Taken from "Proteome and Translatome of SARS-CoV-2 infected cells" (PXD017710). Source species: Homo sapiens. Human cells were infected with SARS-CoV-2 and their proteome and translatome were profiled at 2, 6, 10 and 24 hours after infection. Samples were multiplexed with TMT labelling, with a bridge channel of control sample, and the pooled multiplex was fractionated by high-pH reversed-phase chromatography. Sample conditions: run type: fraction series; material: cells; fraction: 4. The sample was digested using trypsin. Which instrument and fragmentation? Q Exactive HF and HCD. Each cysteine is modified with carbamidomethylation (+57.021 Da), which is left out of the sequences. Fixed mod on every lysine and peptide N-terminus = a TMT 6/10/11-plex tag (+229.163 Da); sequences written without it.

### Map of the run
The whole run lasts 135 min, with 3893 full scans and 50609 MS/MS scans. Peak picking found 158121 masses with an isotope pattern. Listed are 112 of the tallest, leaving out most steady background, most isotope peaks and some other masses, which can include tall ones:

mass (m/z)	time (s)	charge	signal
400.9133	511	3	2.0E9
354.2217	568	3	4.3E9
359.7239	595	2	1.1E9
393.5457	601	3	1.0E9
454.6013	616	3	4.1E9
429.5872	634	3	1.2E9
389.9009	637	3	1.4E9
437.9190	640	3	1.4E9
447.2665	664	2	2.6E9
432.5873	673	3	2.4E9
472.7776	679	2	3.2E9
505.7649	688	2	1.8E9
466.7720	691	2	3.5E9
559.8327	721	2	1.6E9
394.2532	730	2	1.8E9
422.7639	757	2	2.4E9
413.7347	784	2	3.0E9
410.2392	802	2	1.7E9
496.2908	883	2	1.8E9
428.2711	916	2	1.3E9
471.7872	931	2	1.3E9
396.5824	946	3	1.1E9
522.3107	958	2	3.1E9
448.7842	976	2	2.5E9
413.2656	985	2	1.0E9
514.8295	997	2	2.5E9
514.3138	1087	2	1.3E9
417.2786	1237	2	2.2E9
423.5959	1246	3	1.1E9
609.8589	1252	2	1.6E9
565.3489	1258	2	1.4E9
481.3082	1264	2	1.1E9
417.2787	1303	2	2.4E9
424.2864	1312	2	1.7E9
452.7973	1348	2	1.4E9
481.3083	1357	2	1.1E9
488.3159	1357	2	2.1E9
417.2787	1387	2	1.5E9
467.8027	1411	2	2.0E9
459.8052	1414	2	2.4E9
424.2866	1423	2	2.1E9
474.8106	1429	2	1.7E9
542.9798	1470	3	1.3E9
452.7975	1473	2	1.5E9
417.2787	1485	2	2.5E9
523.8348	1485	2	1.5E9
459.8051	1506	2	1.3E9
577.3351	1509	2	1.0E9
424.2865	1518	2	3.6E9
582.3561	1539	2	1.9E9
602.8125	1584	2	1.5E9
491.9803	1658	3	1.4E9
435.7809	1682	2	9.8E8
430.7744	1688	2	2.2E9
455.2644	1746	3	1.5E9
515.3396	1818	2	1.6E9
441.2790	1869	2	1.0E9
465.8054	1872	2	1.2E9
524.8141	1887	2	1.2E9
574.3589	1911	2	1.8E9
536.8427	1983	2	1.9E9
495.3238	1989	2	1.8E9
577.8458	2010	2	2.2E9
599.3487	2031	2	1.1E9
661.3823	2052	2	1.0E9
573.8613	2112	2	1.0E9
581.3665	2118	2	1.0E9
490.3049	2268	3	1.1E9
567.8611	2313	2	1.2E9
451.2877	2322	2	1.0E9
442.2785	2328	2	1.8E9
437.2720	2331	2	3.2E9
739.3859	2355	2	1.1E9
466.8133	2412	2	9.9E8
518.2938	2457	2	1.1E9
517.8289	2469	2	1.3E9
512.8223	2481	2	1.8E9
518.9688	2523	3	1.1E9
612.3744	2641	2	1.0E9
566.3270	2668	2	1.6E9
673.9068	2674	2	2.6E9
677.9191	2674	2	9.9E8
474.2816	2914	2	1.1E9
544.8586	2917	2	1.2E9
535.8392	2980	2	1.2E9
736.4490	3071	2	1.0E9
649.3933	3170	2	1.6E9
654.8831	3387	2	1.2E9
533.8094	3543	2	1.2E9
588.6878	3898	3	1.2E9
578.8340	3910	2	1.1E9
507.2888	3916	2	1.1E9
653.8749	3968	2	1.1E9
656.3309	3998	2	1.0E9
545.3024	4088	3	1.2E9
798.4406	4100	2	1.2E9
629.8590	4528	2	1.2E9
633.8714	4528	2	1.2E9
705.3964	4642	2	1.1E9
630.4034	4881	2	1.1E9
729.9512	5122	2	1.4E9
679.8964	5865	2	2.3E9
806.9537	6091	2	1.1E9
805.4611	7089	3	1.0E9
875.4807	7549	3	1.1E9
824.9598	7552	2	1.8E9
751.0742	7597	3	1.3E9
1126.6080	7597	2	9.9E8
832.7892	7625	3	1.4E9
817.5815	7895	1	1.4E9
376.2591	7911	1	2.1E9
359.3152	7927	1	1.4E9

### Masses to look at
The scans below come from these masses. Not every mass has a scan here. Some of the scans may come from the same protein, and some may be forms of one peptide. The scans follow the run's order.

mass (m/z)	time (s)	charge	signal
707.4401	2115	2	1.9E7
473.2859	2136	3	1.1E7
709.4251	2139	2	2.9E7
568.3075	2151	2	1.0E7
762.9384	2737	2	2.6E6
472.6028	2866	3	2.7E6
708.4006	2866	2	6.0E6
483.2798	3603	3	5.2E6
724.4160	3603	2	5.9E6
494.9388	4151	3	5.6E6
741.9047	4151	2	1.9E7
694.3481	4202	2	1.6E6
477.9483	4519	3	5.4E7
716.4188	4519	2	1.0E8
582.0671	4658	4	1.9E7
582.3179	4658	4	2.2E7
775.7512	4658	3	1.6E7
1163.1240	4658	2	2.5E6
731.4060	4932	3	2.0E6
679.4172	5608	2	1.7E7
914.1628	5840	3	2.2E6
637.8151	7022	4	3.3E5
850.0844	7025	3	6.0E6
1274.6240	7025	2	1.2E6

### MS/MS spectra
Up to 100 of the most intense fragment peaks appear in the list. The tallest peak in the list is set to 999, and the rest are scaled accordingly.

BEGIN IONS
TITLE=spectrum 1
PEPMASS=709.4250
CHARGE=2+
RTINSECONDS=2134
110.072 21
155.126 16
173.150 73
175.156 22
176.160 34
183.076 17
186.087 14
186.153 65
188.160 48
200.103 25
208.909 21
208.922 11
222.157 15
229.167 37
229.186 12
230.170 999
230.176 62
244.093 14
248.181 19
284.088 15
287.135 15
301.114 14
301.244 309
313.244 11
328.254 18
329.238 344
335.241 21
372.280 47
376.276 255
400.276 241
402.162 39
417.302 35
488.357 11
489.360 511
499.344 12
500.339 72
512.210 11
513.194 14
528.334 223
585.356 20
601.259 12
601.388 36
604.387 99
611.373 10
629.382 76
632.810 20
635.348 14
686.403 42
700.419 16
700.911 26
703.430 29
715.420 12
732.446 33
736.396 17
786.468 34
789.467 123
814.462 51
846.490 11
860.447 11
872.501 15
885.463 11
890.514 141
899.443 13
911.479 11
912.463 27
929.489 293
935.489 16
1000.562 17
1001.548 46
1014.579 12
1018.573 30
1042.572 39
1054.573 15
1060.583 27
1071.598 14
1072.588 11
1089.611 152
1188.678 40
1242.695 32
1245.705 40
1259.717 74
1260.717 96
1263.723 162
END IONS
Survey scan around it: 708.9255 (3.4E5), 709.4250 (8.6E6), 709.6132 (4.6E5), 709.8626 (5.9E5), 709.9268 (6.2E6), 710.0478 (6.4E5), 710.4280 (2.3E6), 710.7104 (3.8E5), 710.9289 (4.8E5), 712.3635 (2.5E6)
Annotation: 376.28 = y_1+; 489.36 = y_2+; 604.39 = y_3+; 732.45 = y_4+; 789.47 = y_5+; 890.51 = y_6+; 1018.57 = y_7+; 1089.61 = y_8+; 329.24 = b_1+; 400.28 = b_2+; 528.33 = b_3+; 629.38 = b_4+; 686.40 = b_5+; 814.46 = b_6+; 929.49 = b_7+; 1042.57 = b_8+; 715.42 = y_4-NH3+; 872.50 = y_6-H2O+; 1000.56 = y_7-H2O+; 1001.55 = y_7-NH3+; 1071.60 = y_8-H2O+; 1072.59 = y_8-NH3+; 611.37 = b_4-H2O+; 911.48 = b_7-H2O+; 912.46 = b_7-NH3+; 301.24 = a_1+; 372.28 = a_2+; 500.34 = a_3+; 601.39 = a_4+; 786.47 = a_6+; 1014.58 = a_8+; 700.42 = p-H2O++; 700.91 = p-NH3++; 186.09 = int. GQ; 200.10 = int. AQ; 244.09 = int. QD; 287.14 = int. QTG; 301.11 = int. GQD; 402.16 = int. TGQD; 230.17 = whole tag
Peptide call: VAQTGQDLK, 99%
Protein: Translation initiation factor eIF2B subunit alpha (EIF2B1, Q14232)

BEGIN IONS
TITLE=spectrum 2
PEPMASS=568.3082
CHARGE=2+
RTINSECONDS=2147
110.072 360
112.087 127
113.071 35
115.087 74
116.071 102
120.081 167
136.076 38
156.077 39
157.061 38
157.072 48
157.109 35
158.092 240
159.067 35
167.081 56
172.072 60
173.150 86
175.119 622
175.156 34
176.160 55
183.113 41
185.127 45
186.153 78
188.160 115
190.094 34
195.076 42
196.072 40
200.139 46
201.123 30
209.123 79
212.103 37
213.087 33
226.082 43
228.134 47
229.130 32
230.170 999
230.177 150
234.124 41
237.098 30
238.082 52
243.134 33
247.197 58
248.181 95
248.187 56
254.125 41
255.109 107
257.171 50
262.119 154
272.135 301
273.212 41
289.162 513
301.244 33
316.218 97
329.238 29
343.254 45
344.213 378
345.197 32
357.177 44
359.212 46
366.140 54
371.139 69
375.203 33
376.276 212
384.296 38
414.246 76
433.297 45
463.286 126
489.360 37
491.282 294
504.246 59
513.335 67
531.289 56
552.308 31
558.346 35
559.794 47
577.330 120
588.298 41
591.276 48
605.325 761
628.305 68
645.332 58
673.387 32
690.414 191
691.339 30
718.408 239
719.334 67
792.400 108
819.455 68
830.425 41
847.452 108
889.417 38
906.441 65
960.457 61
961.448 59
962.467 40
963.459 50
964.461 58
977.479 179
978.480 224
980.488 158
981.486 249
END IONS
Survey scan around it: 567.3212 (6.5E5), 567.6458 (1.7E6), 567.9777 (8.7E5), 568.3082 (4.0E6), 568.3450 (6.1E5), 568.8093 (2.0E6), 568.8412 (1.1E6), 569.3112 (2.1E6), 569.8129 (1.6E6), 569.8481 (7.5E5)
Annotation: 175.12 = y_1+; 289.16 = y_2+; 531.29 = y_4+; 645.33 = y_5+; 792.40 = y_6+; 344.21 = b_1+; 491.28 = b_2+; 605.33 = b_3+; 718.41 = b_4+; 847.45 = b_5+; 157.11 = y_1-H2O+; 158.09 = y_1-NH3+; 272.14 = y_2-NH3+; 628.31 = y_5-NH3+; 588.30 = b_3-NH3+; 830.43 = b_5-NH3+; 316.22 = a_1+; 463.29 = a_2+; 577.33 = a_3+; 690.41 = a_4+; 819.46 = a_5+; 559.79 = p-NH3++; 200.14 = int. NL-CO; 228.13 = int. NL; 234.12 = int. FN-CO; 243.13 = int. LE; 262.12 = int. FN; 357.18 = int. NLE; 375.20 = int. FNL; 504.25 = int. FNLE; 112.09 = Imm-R-NH3; 120.08 = Imm-F; 230.17 = whole tag
Peptide call: NFNLENR, 99%
Protein: NADH dehydrogenase [ubiquinone] 1 alpha subcomplex assembly factor 4 (NDUFAF4, Q9P032)

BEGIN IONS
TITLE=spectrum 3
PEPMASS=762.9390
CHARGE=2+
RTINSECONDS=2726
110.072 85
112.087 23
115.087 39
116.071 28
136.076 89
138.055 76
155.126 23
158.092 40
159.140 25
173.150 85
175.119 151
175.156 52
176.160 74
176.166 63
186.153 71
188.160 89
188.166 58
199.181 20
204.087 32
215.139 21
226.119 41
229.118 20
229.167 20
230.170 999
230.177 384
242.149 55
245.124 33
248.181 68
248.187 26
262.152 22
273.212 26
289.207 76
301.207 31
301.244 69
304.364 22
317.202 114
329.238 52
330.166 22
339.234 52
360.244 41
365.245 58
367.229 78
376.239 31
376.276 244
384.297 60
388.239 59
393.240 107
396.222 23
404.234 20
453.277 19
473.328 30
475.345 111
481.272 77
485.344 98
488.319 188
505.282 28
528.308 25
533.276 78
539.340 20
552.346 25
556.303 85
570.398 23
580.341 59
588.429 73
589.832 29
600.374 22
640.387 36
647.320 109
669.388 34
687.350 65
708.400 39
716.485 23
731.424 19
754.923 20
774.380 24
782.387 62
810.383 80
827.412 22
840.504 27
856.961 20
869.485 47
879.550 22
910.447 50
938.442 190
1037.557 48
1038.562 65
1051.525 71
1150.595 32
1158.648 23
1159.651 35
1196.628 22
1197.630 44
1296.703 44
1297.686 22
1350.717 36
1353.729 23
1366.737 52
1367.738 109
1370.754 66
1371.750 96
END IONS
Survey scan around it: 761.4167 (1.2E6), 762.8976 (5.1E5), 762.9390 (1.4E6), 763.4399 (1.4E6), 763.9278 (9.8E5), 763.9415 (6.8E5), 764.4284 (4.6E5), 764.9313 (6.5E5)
Annotation: 175.12 = y_1+; 262.15 = y_2+; 488.32 = y_4+; 1158.65 = y_10+; 367.23 = b_1+; 481.27 = b_2+; 580.34 = b_3+; 708.40 = b_4+; 1037.56 = b_7+; 158.09 = y_1-NH3+; 245.12 = y_2-NH3+; 396.22 = b_5-H2O++; 339.23 = a_1+; 453.28 = a_2+; 552.35 = a_3+; 110.07 = Imm-H; 112.09 = Imm-R-NH3; 230.17 = whole tag
Peptide call: HNVQTLDIISR, 90%
Protein: Amidophosphoribosyltransferase (PPAT, Q06203)
Apparently also in the isolation window: SSENYQIVK, 2+, precursor 763.44. Ions: 376.28 = y_1+; 404.23 = b_2+; 475.35 = y_2+; 533.28 = b_3+; 588.43 = y_3+; 647.32 = b_4+; 716.49 = y_4+; 810.38 = b_5+; 879.55 = y_5+; 938.44 = b_6+; 1051.53 = b_7+; 1150.60 = b_8+

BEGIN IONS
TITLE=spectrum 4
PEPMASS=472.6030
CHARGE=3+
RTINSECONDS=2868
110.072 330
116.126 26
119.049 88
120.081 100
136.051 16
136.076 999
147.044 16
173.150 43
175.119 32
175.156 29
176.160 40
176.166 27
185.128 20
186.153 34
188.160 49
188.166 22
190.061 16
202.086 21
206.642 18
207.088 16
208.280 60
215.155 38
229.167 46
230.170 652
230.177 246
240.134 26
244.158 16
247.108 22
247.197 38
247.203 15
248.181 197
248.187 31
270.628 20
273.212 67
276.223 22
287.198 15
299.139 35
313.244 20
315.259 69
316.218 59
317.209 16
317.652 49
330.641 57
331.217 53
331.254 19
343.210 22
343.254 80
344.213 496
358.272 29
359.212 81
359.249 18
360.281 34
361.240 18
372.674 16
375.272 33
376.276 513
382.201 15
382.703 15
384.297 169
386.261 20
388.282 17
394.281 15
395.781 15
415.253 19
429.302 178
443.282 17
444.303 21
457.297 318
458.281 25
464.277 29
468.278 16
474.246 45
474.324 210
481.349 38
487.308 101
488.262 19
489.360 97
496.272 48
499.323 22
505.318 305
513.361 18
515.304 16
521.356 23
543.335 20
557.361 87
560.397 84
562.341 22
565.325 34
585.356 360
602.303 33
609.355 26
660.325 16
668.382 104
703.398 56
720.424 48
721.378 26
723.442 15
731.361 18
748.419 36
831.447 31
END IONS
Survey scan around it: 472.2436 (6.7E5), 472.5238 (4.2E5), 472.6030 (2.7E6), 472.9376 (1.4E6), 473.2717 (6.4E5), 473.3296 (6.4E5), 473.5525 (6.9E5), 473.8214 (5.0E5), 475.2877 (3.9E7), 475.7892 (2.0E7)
Annotation: 376.28 = y_1+; 505.32 = y_2+; 668.38 = y_3+; 831.45 = y_4+; 344.21 = b_1+; 457.30 = b_2+; 585.36 = b_3+; 748.42 = b_4+; 359.25 = y_1-NH3+; 487.31 = y_2-H2O+; 244.16 = y_2-H2O++; 316.22 = a_1+; 429.30 = a_2+; 557.36 = a_3+; 720.42 = a_4+; 136.08 = Imm-Y; 230.17 = whole tag
Peptide call: NIQYYEK, 99%
Protein: Sorting nexin-30 (SNX30, Q5VWJ9)

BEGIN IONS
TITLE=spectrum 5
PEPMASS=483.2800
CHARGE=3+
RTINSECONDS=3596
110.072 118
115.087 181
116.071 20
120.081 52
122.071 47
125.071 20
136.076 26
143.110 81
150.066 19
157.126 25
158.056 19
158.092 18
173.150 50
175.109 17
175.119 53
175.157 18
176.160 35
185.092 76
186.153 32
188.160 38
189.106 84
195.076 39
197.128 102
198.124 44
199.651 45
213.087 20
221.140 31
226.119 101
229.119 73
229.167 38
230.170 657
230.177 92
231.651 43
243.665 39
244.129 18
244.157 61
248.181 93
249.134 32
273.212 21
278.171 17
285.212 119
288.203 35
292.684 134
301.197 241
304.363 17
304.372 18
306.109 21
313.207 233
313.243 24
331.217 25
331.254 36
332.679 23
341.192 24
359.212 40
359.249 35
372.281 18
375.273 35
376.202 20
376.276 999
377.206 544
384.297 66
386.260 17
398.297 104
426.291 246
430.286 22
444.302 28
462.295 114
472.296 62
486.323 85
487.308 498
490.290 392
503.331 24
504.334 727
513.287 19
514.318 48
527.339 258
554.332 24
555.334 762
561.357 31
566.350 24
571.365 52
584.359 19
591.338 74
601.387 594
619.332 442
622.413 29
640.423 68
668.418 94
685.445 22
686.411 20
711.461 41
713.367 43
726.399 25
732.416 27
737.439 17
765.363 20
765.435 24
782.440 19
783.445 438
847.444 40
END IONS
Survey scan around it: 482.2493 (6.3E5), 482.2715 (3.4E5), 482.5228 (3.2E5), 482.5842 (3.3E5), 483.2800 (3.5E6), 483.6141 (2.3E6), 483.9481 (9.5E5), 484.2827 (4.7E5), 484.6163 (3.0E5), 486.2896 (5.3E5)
Annotation: 376.28 = y_1+; 504.33 = y_2+; 601.39 = y_3+; 301.20 = y_3++; 377.21 = b_1+; 490.29 = b_2+; 619.33 = b_3+; 732.42 = b_4+; 847.44 = b_5+; 359.25 = y_1-NH3+; 486.32 = y_2-H2O+; 487.31 = y_2-NH3+; 244.16 = y_2-NH3++; 584.36 = y_3-NH3+; 292.68 = y_3-NH3++; 426.29 = b_2-CH4SO+; 555.33 = b_3-CH4SO+; 668.42 = b_4-CH4SO+; 783.45 = b_5-CH4SO+; 462.30 = a_2+; 591.34 = a_3+; 185.09 = int. DP-CO; 198.12 = int. PQ-CO; 213.09 = int. DP; 226.12 = int. PQ; 229.12 = int. ID; 230.17 = whole tag
Peptide call: M(ox)LEIDPQK, 99%
Protein: Acetyl-CoA acetyltransferase, mitochondrial (ACAT1, P24752)

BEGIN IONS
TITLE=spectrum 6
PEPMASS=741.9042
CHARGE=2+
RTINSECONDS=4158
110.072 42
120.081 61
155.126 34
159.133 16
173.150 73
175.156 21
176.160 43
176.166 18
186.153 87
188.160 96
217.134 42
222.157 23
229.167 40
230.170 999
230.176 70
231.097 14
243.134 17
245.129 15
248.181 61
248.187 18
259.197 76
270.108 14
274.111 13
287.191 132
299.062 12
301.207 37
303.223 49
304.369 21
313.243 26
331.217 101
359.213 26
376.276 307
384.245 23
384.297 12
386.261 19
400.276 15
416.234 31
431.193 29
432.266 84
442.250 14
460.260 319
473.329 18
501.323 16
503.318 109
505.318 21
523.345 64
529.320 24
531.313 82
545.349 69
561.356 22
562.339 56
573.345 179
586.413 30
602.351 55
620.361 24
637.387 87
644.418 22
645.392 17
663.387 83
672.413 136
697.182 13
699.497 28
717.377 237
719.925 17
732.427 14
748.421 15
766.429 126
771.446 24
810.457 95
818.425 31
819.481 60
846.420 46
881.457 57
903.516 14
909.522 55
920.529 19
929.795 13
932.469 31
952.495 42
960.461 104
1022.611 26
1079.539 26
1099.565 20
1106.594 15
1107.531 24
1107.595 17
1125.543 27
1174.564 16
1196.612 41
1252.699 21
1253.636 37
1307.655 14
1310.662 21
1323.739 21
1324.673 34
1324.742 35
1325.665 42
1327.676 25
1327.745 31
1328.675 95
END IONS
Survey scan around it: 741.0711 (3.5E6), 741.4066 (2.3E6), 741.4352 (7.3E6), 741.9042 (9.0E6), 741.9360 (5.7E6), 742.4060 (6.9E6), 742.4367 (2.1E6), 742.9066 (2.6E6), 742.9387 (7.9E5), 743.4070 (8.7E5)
Annotation: 376.28 = y_1+; 523.35 = y_2+; 637.39 = y_3+; 766.43 = y_4+; 881.46 = y_5+; 952.50 = y_6+; 1099.57 = y_7+; 1196.61 = y_8+; 287.19 = b_1+; 384.25 = b_2+; 531.31 = b_3+; 602.35 = b_4+; 717.38 = b_5+; 846.42 = b_6+; 960.46 = b_7+; 1107.53 = b_8+; 620.36 = y_3-NH3+; 748.42 = y_4-H2O+; 259.20 = a_1+; 503.32 = a_3+; 818.43 = a_6+; 932.47 = a_7+; 1079.54 = a_8+; 431.19 = int. PFAD; 120.08 = Imm-F; 230.17 = whole tag
Peptide call: GPFADENFK, 99%
Protein: Peptidyl-prolyl cis-trans isomerase H (PPIH, O43447)
Apparently also in the isolation window: TEIVFTGEK, 2+, precursor 741.43. Ions: 460.26 = b_2+; 505.32 = y_2+; 562.34 = y_3+; 573.35 = b_3+; 663.39 = y_4+; 672.41 = b_4+; 810.46 = y_5+; 819.48 = b_5+; 909.52 = y_6+; 920.53 = b_6+; 1022.61 = y_7+; 1106.59 = b_8+

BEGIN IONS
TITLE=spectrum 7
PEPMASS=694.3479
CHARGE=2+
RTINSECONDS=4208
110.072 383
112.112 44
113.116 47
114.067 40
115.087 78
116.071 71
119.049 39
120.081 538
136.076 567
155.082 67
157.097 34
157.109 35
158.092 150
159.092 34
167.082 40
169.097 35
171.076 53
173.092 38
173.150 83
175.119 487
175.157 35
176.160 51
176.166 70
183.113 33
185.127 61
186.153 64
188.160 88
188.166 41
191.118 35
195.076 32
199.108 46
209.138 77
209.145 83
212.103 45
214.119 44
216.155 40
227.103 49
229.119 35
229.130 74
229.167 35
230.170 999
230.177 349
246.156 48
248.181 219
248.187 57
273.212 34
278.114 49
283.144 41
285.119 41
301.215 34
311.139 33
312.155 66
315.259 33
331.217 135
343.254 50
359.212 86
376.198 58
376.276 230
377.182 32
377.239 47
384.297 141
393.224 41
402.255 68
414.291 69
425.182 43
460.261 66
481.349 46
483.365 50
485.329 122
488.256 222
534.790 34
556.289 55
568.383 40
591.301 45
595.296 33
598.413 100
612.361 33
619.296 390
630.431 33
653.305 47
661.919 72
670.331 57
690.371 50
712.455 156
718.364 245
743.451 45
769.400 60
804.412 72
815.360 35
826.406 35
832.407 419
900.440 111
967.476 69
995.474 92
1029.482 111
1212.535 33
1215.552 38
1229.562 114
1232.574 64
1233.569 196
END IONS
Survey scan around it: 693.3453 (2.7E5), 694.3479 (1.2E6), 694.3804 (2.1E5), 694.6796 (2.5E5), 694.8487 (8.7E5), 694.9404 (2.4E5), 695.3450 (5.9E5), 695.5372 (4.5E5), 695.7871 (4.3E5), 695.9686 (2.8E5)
Annotation: 175.12 = y_1+; 246.16 = y_2+; 393.22 = y_3+; 556.29 = y_4+; 670.33 = y_5+; 769.40 = y_6+; 900.44 = y_7+; 1029.48 = y_8+; 359.21 = b_1+; 488.26 = b_2+; 619.30 = b_3+; 718.36 = b_4+; 832.41 = b_5+; 995.47 = b_6+; 157.11 = y_1-H2O+; 158.09 = y_1-NH3+; 229.13 = y_2-NH3+; 376.20 = y_3-NH3+; 653.31 = y_5-NH3+; 331.22 = a_1+; 460.26 = a_2+; 591.30 = a_3+; 690.37 = a_4+; 804.41 = a_5+; 967.48 = a_6+; 377.18 = int. VNY; 425.18 = int. NYF; 120.08 = Imm-F; 136.08 = Imm-Y; 230.17 = whole tag
Peptide call: EEMVNYFAR, 99%
Protein: N-alpha-acetyltransferase 35, NatC auxiliary subunit (NAA35, Q5VZE5)

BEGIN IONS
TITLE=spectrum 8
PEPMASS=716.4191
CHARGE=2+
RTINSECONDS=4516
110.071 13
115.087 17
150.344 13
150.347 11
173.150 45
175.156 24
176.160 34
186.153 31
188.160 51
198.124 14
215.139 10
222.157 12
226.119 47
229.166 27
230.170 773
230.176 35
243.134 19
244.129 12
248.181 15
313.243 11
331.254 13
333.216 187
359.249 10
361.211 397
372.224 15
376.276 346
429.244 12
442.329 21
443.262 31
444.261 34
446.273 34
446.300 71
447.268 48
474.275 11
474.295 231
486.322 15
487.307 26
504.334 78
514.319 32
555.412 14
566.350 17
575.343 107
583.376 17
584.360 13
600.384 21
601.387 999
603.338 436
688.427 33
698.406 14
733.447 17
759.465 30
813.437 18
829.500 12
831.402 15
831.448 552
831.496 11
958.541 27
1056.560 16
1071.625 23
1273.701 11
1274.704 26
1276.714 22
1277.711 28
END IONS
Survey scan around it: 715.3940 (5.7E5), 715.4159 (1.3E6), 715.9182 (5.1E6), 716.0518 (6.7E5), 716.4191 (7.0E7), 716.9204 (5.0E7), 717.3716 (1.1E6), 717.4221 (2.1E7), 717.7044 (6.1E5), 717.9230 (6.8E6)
Compared with scan 5, this peptide measures about 15.99 Da lighter. Shared peaks include scan 5's y_1+, y_2+ and y_3+. Shifted by that mass: scan 5's b_1+ to 361.21, b_2+ to 474.30, b_3+ to 603.34, b_5+ to 831.45.
Annotation: 376.28 = y_1+; 504.33 = y_2+; 601.39 = y_3+; 829.50 = y_5+; 958.54 = y_6+; 1071.63 = y_7+; 361.21 = b_1+; 474.30 = b_2+; 603.34 = b_3+; 831.45 = b_5+; 1056.56 = b_7+; 359.25 = y_1-NH3+; 486.32 = y_2-H2O+; 487.31 = y_2-NH3+; 583.38 = y_3-H2O+; 584.36 = y_3-NH3+; 698.41 = b_4-H2O+; 813.44 = b_5-H2O+; 333.22 = a_1+; 446.30 = a_2+; 575.34 = a_3+; 198.12 = int. PQ-CO; 215.14 = int. LE-CO; 226.12 = int. PQ; 243.13 = int. LE; 230.17 = whole tag
Peptide call: MLEIDPQK, 99%
Protein: Acetyl-CoA acetyltransferase, mitochondrial (ACAT1, P24752)

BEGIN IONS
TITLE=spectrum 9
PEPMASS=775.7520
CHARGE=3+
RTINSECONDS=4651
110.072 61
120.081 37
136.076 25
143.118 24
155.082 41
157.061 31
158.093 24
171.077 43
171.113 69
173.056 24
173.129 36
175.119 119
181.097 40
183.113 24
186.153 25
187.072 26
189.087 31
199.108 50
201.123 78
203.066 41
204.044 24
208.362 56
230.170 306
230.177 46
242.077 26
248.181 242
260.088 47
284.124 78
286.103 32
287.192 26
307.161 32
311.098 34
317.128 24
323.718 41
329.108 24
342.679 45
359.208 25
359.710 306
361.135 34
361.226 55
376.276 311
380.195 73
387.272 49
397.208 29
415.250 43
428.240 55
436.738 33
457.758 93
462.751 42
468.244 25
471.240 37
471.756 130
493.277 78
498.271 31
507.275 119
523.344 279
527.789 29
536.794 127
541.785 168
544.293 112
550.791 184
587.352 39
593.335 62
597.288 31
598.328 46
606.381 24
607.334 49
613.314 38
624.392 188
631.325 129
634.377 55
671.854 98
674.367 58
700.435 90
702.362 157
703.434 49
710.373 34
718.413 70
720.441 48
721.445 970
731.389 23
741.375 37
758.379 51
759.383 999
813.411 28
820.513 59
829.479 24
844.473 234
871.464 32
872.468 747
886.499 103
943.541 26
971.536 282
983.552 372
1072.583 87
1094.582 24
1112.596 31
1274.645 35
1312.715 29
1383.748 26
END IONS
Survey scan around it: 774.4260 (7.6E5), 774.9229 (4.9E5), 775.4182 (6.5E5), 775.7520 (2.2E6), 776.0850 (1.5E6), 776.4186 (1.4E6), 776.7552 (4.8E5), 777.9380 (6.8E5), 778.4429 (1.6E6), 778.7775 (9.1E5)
Annotation: 376.28 = y_1+; 523.34 = y_2+; 624.39 = y_3+; 721.45 = y_4+; 361.23 = y_4++; 820.51 = y_5+; 287.19 = b_1+; 415.25 = b_2+; 544.29 = b_3+; 631.33 = b_4+; 702.36 = b_5+; 759.38 = b_6+; 872.47 = b_7+; 971.54 = b_8+; 1072.58 = b_9+; 1274.65 = b_11+; 606.38 = y_3-H2O+; 703.43 = y_4-H2O+; 613.31 = b_4-H2O+; 741.38 = b_6-H2O+; 674.37 = a_5+; 731.39 = a_6+; 844.47 = a_7+; 943.54 = a_8+; 143.12 = int. GI-CO; 171.08 = int. TS-H2O; 171.11 = int. GI; 173.06 = int. DG; 173.13 = int. VT-CO; 181.10 = int. PT-H2O; 183.11 = int. VT-H2O; 189.09 = int. TS; 199.11 = int. PT; 201.12 = int. VT; 203.07 = int. SD; 242.08 = int. SDG-H2O; 260.09 = int. SDG; 361.14 = int. TSDG; 120.08 = Imm-F; 230.17 = whole tag
Peptide call: GQESAGIVTSDGSSVPTFK, 99%
Protein: Amidophosphoribosyltransferase (PPAT, Q06203)

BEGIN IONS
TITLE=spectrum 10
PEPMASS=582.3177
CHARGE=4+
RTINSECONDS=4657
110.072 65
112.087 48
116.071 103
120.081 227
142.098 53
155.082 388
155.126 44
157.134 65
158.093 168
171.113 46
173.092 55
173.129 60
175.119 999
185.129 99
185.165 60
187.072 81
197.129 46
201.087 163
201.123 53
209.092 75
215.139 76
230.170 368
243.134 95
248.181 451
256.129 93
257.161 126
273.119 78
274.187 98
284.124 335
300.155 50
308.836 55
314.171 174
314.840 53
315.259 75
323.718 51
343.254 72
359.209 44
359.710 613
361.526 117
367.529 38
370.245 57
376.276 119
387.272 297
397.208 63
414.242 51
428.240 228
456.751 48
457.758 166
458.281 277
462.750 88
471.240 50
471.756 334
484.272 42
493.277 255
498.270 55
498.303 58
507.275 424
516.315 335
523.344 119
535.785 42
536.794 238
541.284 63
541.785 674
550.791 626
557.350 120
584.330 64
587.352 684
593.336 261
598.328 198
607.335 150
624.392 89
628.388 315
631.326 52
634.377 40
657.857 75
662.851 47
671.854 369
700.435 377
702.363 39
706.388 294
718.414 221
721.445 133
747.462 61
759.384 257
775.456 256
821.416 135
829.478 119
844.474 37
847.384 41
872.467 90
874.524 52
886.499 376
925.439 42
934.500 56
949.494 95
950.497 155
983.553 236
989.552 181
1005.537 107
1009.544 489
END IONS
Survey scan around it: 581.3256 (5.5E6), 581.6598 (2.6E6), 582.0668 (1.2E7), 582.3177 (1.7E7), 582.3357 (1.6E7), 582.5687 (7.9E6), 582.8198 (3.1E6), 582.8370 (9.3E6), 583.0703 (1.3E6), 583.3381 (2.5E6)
Annotation: 376.28 = y_1+; 523.34 = y_2+; 624.39 = y_3+; 721.45 = y_4+; 631.33 = b_4+; 702.36 = b_5+; 759.38 = b_6+; 872.47 = b_7+; 844.47 = a_7+; 120.08 = Imm-F; 230.17 = whole tag
Peptide call: GQESAGIVTSDGSSVPTFK selected as M+1, 75%
Protein: Amidophosphoribosyltransferase (PPAT, Q06203), if the peptide is right

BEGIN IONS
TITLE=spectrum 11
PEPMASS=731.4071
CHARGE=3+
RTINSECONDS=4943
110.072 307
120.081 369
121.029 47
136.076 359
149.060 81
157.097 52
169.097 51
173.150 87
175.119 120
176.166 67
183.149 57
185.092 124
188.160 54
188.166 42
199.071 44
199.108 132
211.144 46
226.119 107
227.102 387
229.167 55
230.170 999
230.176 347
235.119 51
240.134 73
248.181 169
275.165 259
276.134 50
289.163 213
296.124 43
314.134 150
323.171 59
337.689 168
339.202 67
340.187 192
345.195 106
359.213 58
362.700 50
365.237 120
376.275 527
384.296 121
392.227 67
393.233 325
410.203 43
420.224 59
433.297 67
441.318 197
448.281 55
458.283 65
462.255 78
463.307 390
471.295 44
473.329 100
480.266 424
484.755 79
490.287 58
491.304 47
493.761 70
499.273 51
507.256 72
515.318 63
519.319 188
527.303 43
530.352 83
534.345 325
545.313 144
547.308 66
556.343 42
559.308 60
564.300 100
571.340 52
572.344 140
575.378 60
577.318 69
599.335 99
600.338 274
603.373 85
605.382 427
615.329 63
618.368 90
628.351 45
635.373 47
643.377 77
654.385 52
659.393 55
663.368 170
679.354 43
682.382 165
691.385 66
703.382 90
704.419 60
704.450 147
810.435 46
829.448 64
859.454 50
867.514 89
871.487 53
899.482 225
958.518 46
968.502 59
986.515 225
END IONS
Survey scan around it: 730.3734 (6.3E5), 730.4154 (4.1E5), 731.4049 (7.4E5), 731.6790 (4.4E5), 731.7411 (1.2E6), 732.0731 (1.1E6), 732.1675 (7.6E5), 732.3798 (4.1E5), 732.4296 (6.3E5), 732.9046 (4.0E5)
Annotation: 376.28 = y_1+; 463.31 = y_2+; 534.35 = y_3+; 605.38 = y_4+; 704.45 = y_5+; 867.51 = y_6+; 393.23 = b_1+; 480.27 = b_2+; 577.32 = b_3+; 899.48 = b_6+; 986.52 = b_7+; 462.26 = b_2-H2O+; 559.31 = b_3-H2O+; 968.50 = b_7-H2O+; 365.24 = a_1+; 871.49 = a_6+; 958.52 = a_7+; 296.12 = int. SPE-H2O; 314.13 = int. SPE; 323.17 = int. PPQ; 340.19 = int. PEL; 410.20 = int. PPQS; 420.22 = int. PPPQ; 507.26 = int. PPPQS; 136.08 = Imm-Y; 230.17 = whole tag
Peptide call: YSPPPQSPELYVAASK, 99%
Protein: N-alpha-acetyltransferase 35, NatC auxiliary subunit (NAA35, Q5VZE5)

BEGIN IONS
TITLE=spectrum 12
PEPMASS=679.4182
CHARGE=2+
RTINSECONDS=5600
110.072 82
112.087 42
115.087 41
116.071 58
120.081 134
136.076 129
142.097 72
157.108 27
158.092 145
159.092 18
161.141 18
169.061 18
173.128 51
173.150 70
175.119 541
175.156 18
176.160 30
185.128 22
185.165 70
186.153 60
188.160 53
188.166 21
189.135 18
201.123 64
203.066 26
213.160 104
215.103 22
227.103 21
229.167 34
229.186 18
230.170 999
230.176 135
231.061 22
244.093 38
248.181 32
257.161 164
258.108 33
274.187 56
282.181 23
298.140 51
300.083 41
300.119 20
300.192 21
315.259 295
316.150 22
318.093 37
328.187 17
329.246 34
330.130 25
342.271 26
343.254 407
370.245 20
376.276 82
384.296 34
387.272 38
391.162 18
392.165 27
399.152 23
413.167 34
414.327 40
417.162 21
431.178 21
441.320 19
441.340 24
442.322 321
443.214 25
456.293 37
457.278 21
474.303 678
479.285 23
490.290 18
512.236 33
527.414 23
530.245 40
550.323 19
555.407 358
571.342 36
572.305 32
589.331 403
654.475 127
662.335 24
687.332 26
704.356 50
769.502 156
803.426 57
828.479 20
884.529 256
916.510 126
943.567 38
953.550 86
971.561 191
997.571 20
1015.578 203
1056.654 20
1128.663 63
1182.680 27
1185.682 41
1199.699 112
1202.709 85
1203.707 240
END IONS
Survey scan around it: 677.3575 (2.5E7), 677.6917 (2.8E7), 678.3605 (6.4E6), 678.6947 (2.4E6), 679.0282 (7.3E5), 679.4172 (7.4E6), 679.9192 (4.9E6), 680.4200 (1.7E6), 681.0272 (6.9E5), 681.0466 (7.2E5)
Annotation: 175.12 = y_1+; 274.19 = y_2+; 387.27 = y_3+; 474.30 = y_4+; 589.33 = y_5+; 704.36 = y_6+; 803.43 = y_7+; 916.51 = y_8+; 1015.58 = y_9+; 343.25 = b_1+; 442.32 = b_2+; 555.41 = b_3+; 654.48 = b_4+; 769.50 = b_5+; 884.53 = b_6+; 971.56 = b_7+; 157.11 = y_1-H2O+; 158.09 = y_1-NH3+; 257.16 = y_2-NH3+; 370.25 = y_3-NH3+; 456.29 = y_4-H2O+; 457.28 = y_4-NH3+; 572.31 = y_5-NH3+; 687.33 = y_6-NH3+; 997.57 = y_9-H2O+; 953.55 = b_7-H2O+; 315.26 = a_1+; 414.33 = a_2+; 527.41 = a_3+; 943.57 = a_7+; 173.13 = int. SI-CO; 185.17 = int. VL-CO; 201.12 = int. SI; 203.07 = int. DS; 213.16 = int. VL; 215.10 = int. VD; 231.06 = int. DD; 282.18 = int. SIV-H2O; 298.14 = int. DSI-H2O; 300.08 = int. DDS-H2O; 300.19 = int. SIV; 316.15 = int. DSI; 318.09 = int. DDS; 328.19 = int. LVD; 330.13 = int. VDD; 417.16 = int. VDDS; 431.18 = int. DDSI; 443.21 = int. LVDD; 112.09 = Imm-R-NH3; 230.17 = whole tag
Peptide call: IVLVDDSIVR, 99%
Protein: Amidophosphoribosyltransferase (PPAT, Q06203)

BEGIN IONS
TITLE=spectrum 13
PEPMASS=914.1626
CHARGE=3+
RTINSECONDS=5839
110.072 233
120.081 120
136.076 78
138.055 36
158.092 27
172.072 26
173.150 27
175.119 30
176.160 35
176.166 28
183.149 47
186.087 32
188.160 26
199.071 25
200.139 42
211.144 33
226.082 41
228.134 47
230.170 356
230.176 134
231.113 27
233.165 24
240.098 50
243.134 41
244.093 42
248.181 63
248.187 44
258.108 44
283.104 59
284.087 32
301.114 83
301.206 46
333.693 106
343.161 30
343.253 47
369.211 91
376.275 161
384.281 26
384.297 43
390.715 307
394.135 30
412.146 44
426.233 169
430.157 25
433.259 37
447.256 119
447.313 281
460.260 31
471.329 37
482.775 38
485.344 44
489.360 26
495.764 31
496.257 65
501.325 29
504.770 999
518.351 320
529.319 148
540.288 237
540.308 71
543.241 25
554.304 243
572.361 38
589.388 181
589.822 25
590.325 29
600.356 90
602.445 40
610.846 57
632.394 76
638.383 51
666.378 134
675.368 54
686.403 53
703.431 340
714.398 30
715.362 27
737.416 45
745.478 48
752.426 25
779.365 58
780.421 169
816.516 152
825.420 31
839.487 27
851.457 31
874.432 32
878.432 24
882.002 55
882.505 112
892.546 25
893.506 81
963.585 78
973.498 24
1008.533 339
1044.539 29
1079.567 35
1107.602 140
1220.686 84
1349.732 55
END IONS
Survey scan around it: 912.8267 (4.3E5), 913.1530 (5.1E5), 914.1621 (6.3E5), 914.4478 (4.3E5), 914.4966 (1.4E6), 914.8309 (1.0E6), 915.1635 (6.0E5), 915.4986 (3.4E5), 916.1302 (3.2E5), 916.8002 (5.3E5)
Annotation: no assignments
Peptide call: no peptide assigned

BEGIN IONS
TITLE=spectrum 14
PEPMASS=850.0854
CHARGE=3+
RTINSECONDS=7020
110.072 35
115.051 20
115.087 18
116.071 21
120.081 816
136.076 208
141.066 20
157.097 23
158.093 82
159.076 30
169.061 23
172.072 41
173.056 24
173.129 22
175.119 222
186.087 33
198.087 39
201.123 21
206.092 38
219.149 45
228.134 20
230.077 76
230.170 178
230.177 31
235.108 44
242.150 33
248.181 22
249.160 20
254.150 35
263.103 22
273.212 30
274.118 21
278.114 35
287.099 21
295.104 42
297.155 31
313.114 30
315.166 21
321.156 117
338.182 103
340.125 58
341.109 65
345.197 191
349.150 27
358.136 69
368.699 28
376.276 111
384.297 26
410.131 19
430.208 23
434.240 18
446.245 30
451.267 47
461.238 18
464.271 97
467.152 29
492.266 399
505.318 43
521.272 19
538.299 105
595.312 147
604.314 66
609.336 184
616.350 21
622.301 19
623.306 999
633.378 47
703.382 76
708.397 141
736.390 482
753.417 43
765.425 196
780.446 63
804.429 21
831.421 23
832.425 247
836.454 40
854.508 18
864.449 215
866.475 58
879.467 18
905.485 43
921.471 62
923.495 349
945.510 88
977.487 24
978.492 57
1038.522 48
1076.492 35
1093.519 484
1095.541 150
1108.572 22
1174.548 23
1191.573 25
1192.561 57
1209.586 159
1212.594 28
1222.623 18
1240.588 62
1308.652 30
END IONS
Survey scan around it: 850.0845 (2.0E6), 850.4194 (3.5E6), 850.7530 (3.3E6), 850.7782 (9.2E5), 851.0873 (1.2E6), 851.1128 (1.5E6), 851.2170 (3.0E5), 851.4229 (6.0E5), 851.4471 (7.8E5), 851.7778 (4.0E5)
Annotation: 175.12 = y_1+; 338.18 = y_2+; 451.27 = y_3+; 538.30 = y_4+; 609.34 = y_5+; 708.40 = y_6+; 765.43 = y_7+; 866.48 = y_8+; 923.50 = y_9+; 1038.52 = y_10+; 1095.54 = y_11+; 1209.59 = y_12+; 1308.65 = y_13+; 345.20 = b_1+; 492.27 = b_2+; 623.31 = b_3+; 736.39 = b_4+; 864.45 = b_5+; 921.47 = b_6+; 978.49 = b_7+; 1093.52 = b_8+; 1240.59 = b_9+; 158.09 = y_1-NH3+; 321.16 = y_2-NH3+; 434.24 = y_3-NH3+; 521.27 = y_4-NH3+; 905.49 = y_9-H2O+; 1191.57 = y_12-H2O+; 1192.56 = y_12-NH3+; 1076.49 = b_8-NH3+; 464.27 = a_2+; 595.31 = a_3+; 836.45 = a_5+; 1212.59 = a_9+; 115.05 = int. GG; 141.07 = int. GT-H2O; 157.10 = int. GV; 159.08 = int. GT; 172.07 = int. NG; 173.06 = int. GD; 173.13 = int. SI-CO; 186.09 = int. QG; 201.12 = int. SI; 228.13 = int. GVA; 230.08 = int. GGD; 235.11 = int. DF-CO; 242.15 = int. IQ; 263.10 = int. DF; 287.10 = int. NGD; 315.17 = int. GTGV; 358.14 = int. QGGD; 430.21 = int. MIQG; 120.08 = Imm-F; 136.08 = Imm-Y; 230.17 = whole tag
Peptide call: DFMIQGGDFVNGDGTGVASIYR, 99%
Protein: Peptidyl-prolyl cis-trans isomerase H (PPIH, O43447)

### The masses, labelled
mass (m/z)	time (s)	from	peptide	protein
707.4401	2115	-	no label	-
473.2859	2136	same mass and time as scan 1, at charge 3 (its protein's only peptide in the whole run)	VAQTGQDLK	EIF2B1 (rests on one peptide)
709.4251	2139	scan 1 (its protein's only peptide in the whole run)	VAQTGQDLK	EIF2B1 (rests on one peptide)
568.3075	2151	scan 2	NFNLENR	NDUFAF4
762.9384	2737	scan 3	HNVQTLDIISR	PPAT
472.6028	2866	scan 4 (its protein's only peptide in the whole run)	NIQYYEK	SNX30 (rests on one peptide)
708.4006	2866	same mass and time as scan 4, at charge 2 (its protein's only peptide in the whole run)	NIQYYEK	SNX30 (rests on one peptide)
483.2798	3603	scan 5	M(ox)LEIDPQK	ACAT1
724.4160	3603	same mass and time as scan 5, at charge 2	M(ox)LEIDPQK	ACAT1
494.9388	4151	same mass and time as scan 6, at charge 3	GPFADENFK	PPIH
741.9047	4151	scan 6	GPFADENFK	PPIH
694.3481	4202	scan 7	EEMVNYFAR	NAA35
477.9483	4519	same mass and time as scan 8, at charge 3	MLEIDPQK	ACAT1
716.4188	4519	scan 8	MLEIDPQK	ACAT1
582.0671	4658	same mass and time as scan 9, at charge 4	GQESAGIVTSDGSSVPTFK	PPAT
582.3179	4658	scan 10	GQESAGIVTSDGSSVPTFK selected as M+1 (uncertain)	PPAT, if the peptide is right
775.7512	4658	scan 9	GQESAGIVTSDGSSVPTFK	PPAT
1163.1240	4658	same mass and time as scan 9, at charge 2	GQESAGIVTSDGSSVPTFK	PPAT
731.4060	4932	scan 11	YSPPPQSPELYVAASK	NAA35
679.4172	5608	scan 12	IVLVDDSIVR	PPAT
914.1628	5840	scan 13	no label	-
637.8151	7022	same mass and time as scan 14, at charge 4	DFMIQGGDFVNGDGTGVASIYR	PPIH
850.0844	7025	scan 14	DFMIQGGDFVNGDGTGVASIYR	PPIH
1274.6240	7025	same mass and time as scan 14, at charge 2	DFMIQGGDFVNGDGTGVASIYR	PPIH

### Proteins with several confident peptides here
- Scans 3, 9 and 12: 3 peptides of Amidophosphoribosyltransferase (PPAT, Q06203). These scans cover residues 44-62, 261-271 and 385-394 of its 517 residues. Scan 10 may belong here too.
- Scans 6 and 14: 2 peptides of Peptidyl-prolyl cis-trans isomerase H (PPIH, O43447). These scans cover residues 71-101 of its 177 residues.
- Scans 7 and 11: 2 peptides of N-alpha-acetyltransferase 35, NatC auxiliary subunit (NAA35, Q5VZE5). These scans cover residues 323-331 and 646-661 of its 725 residues.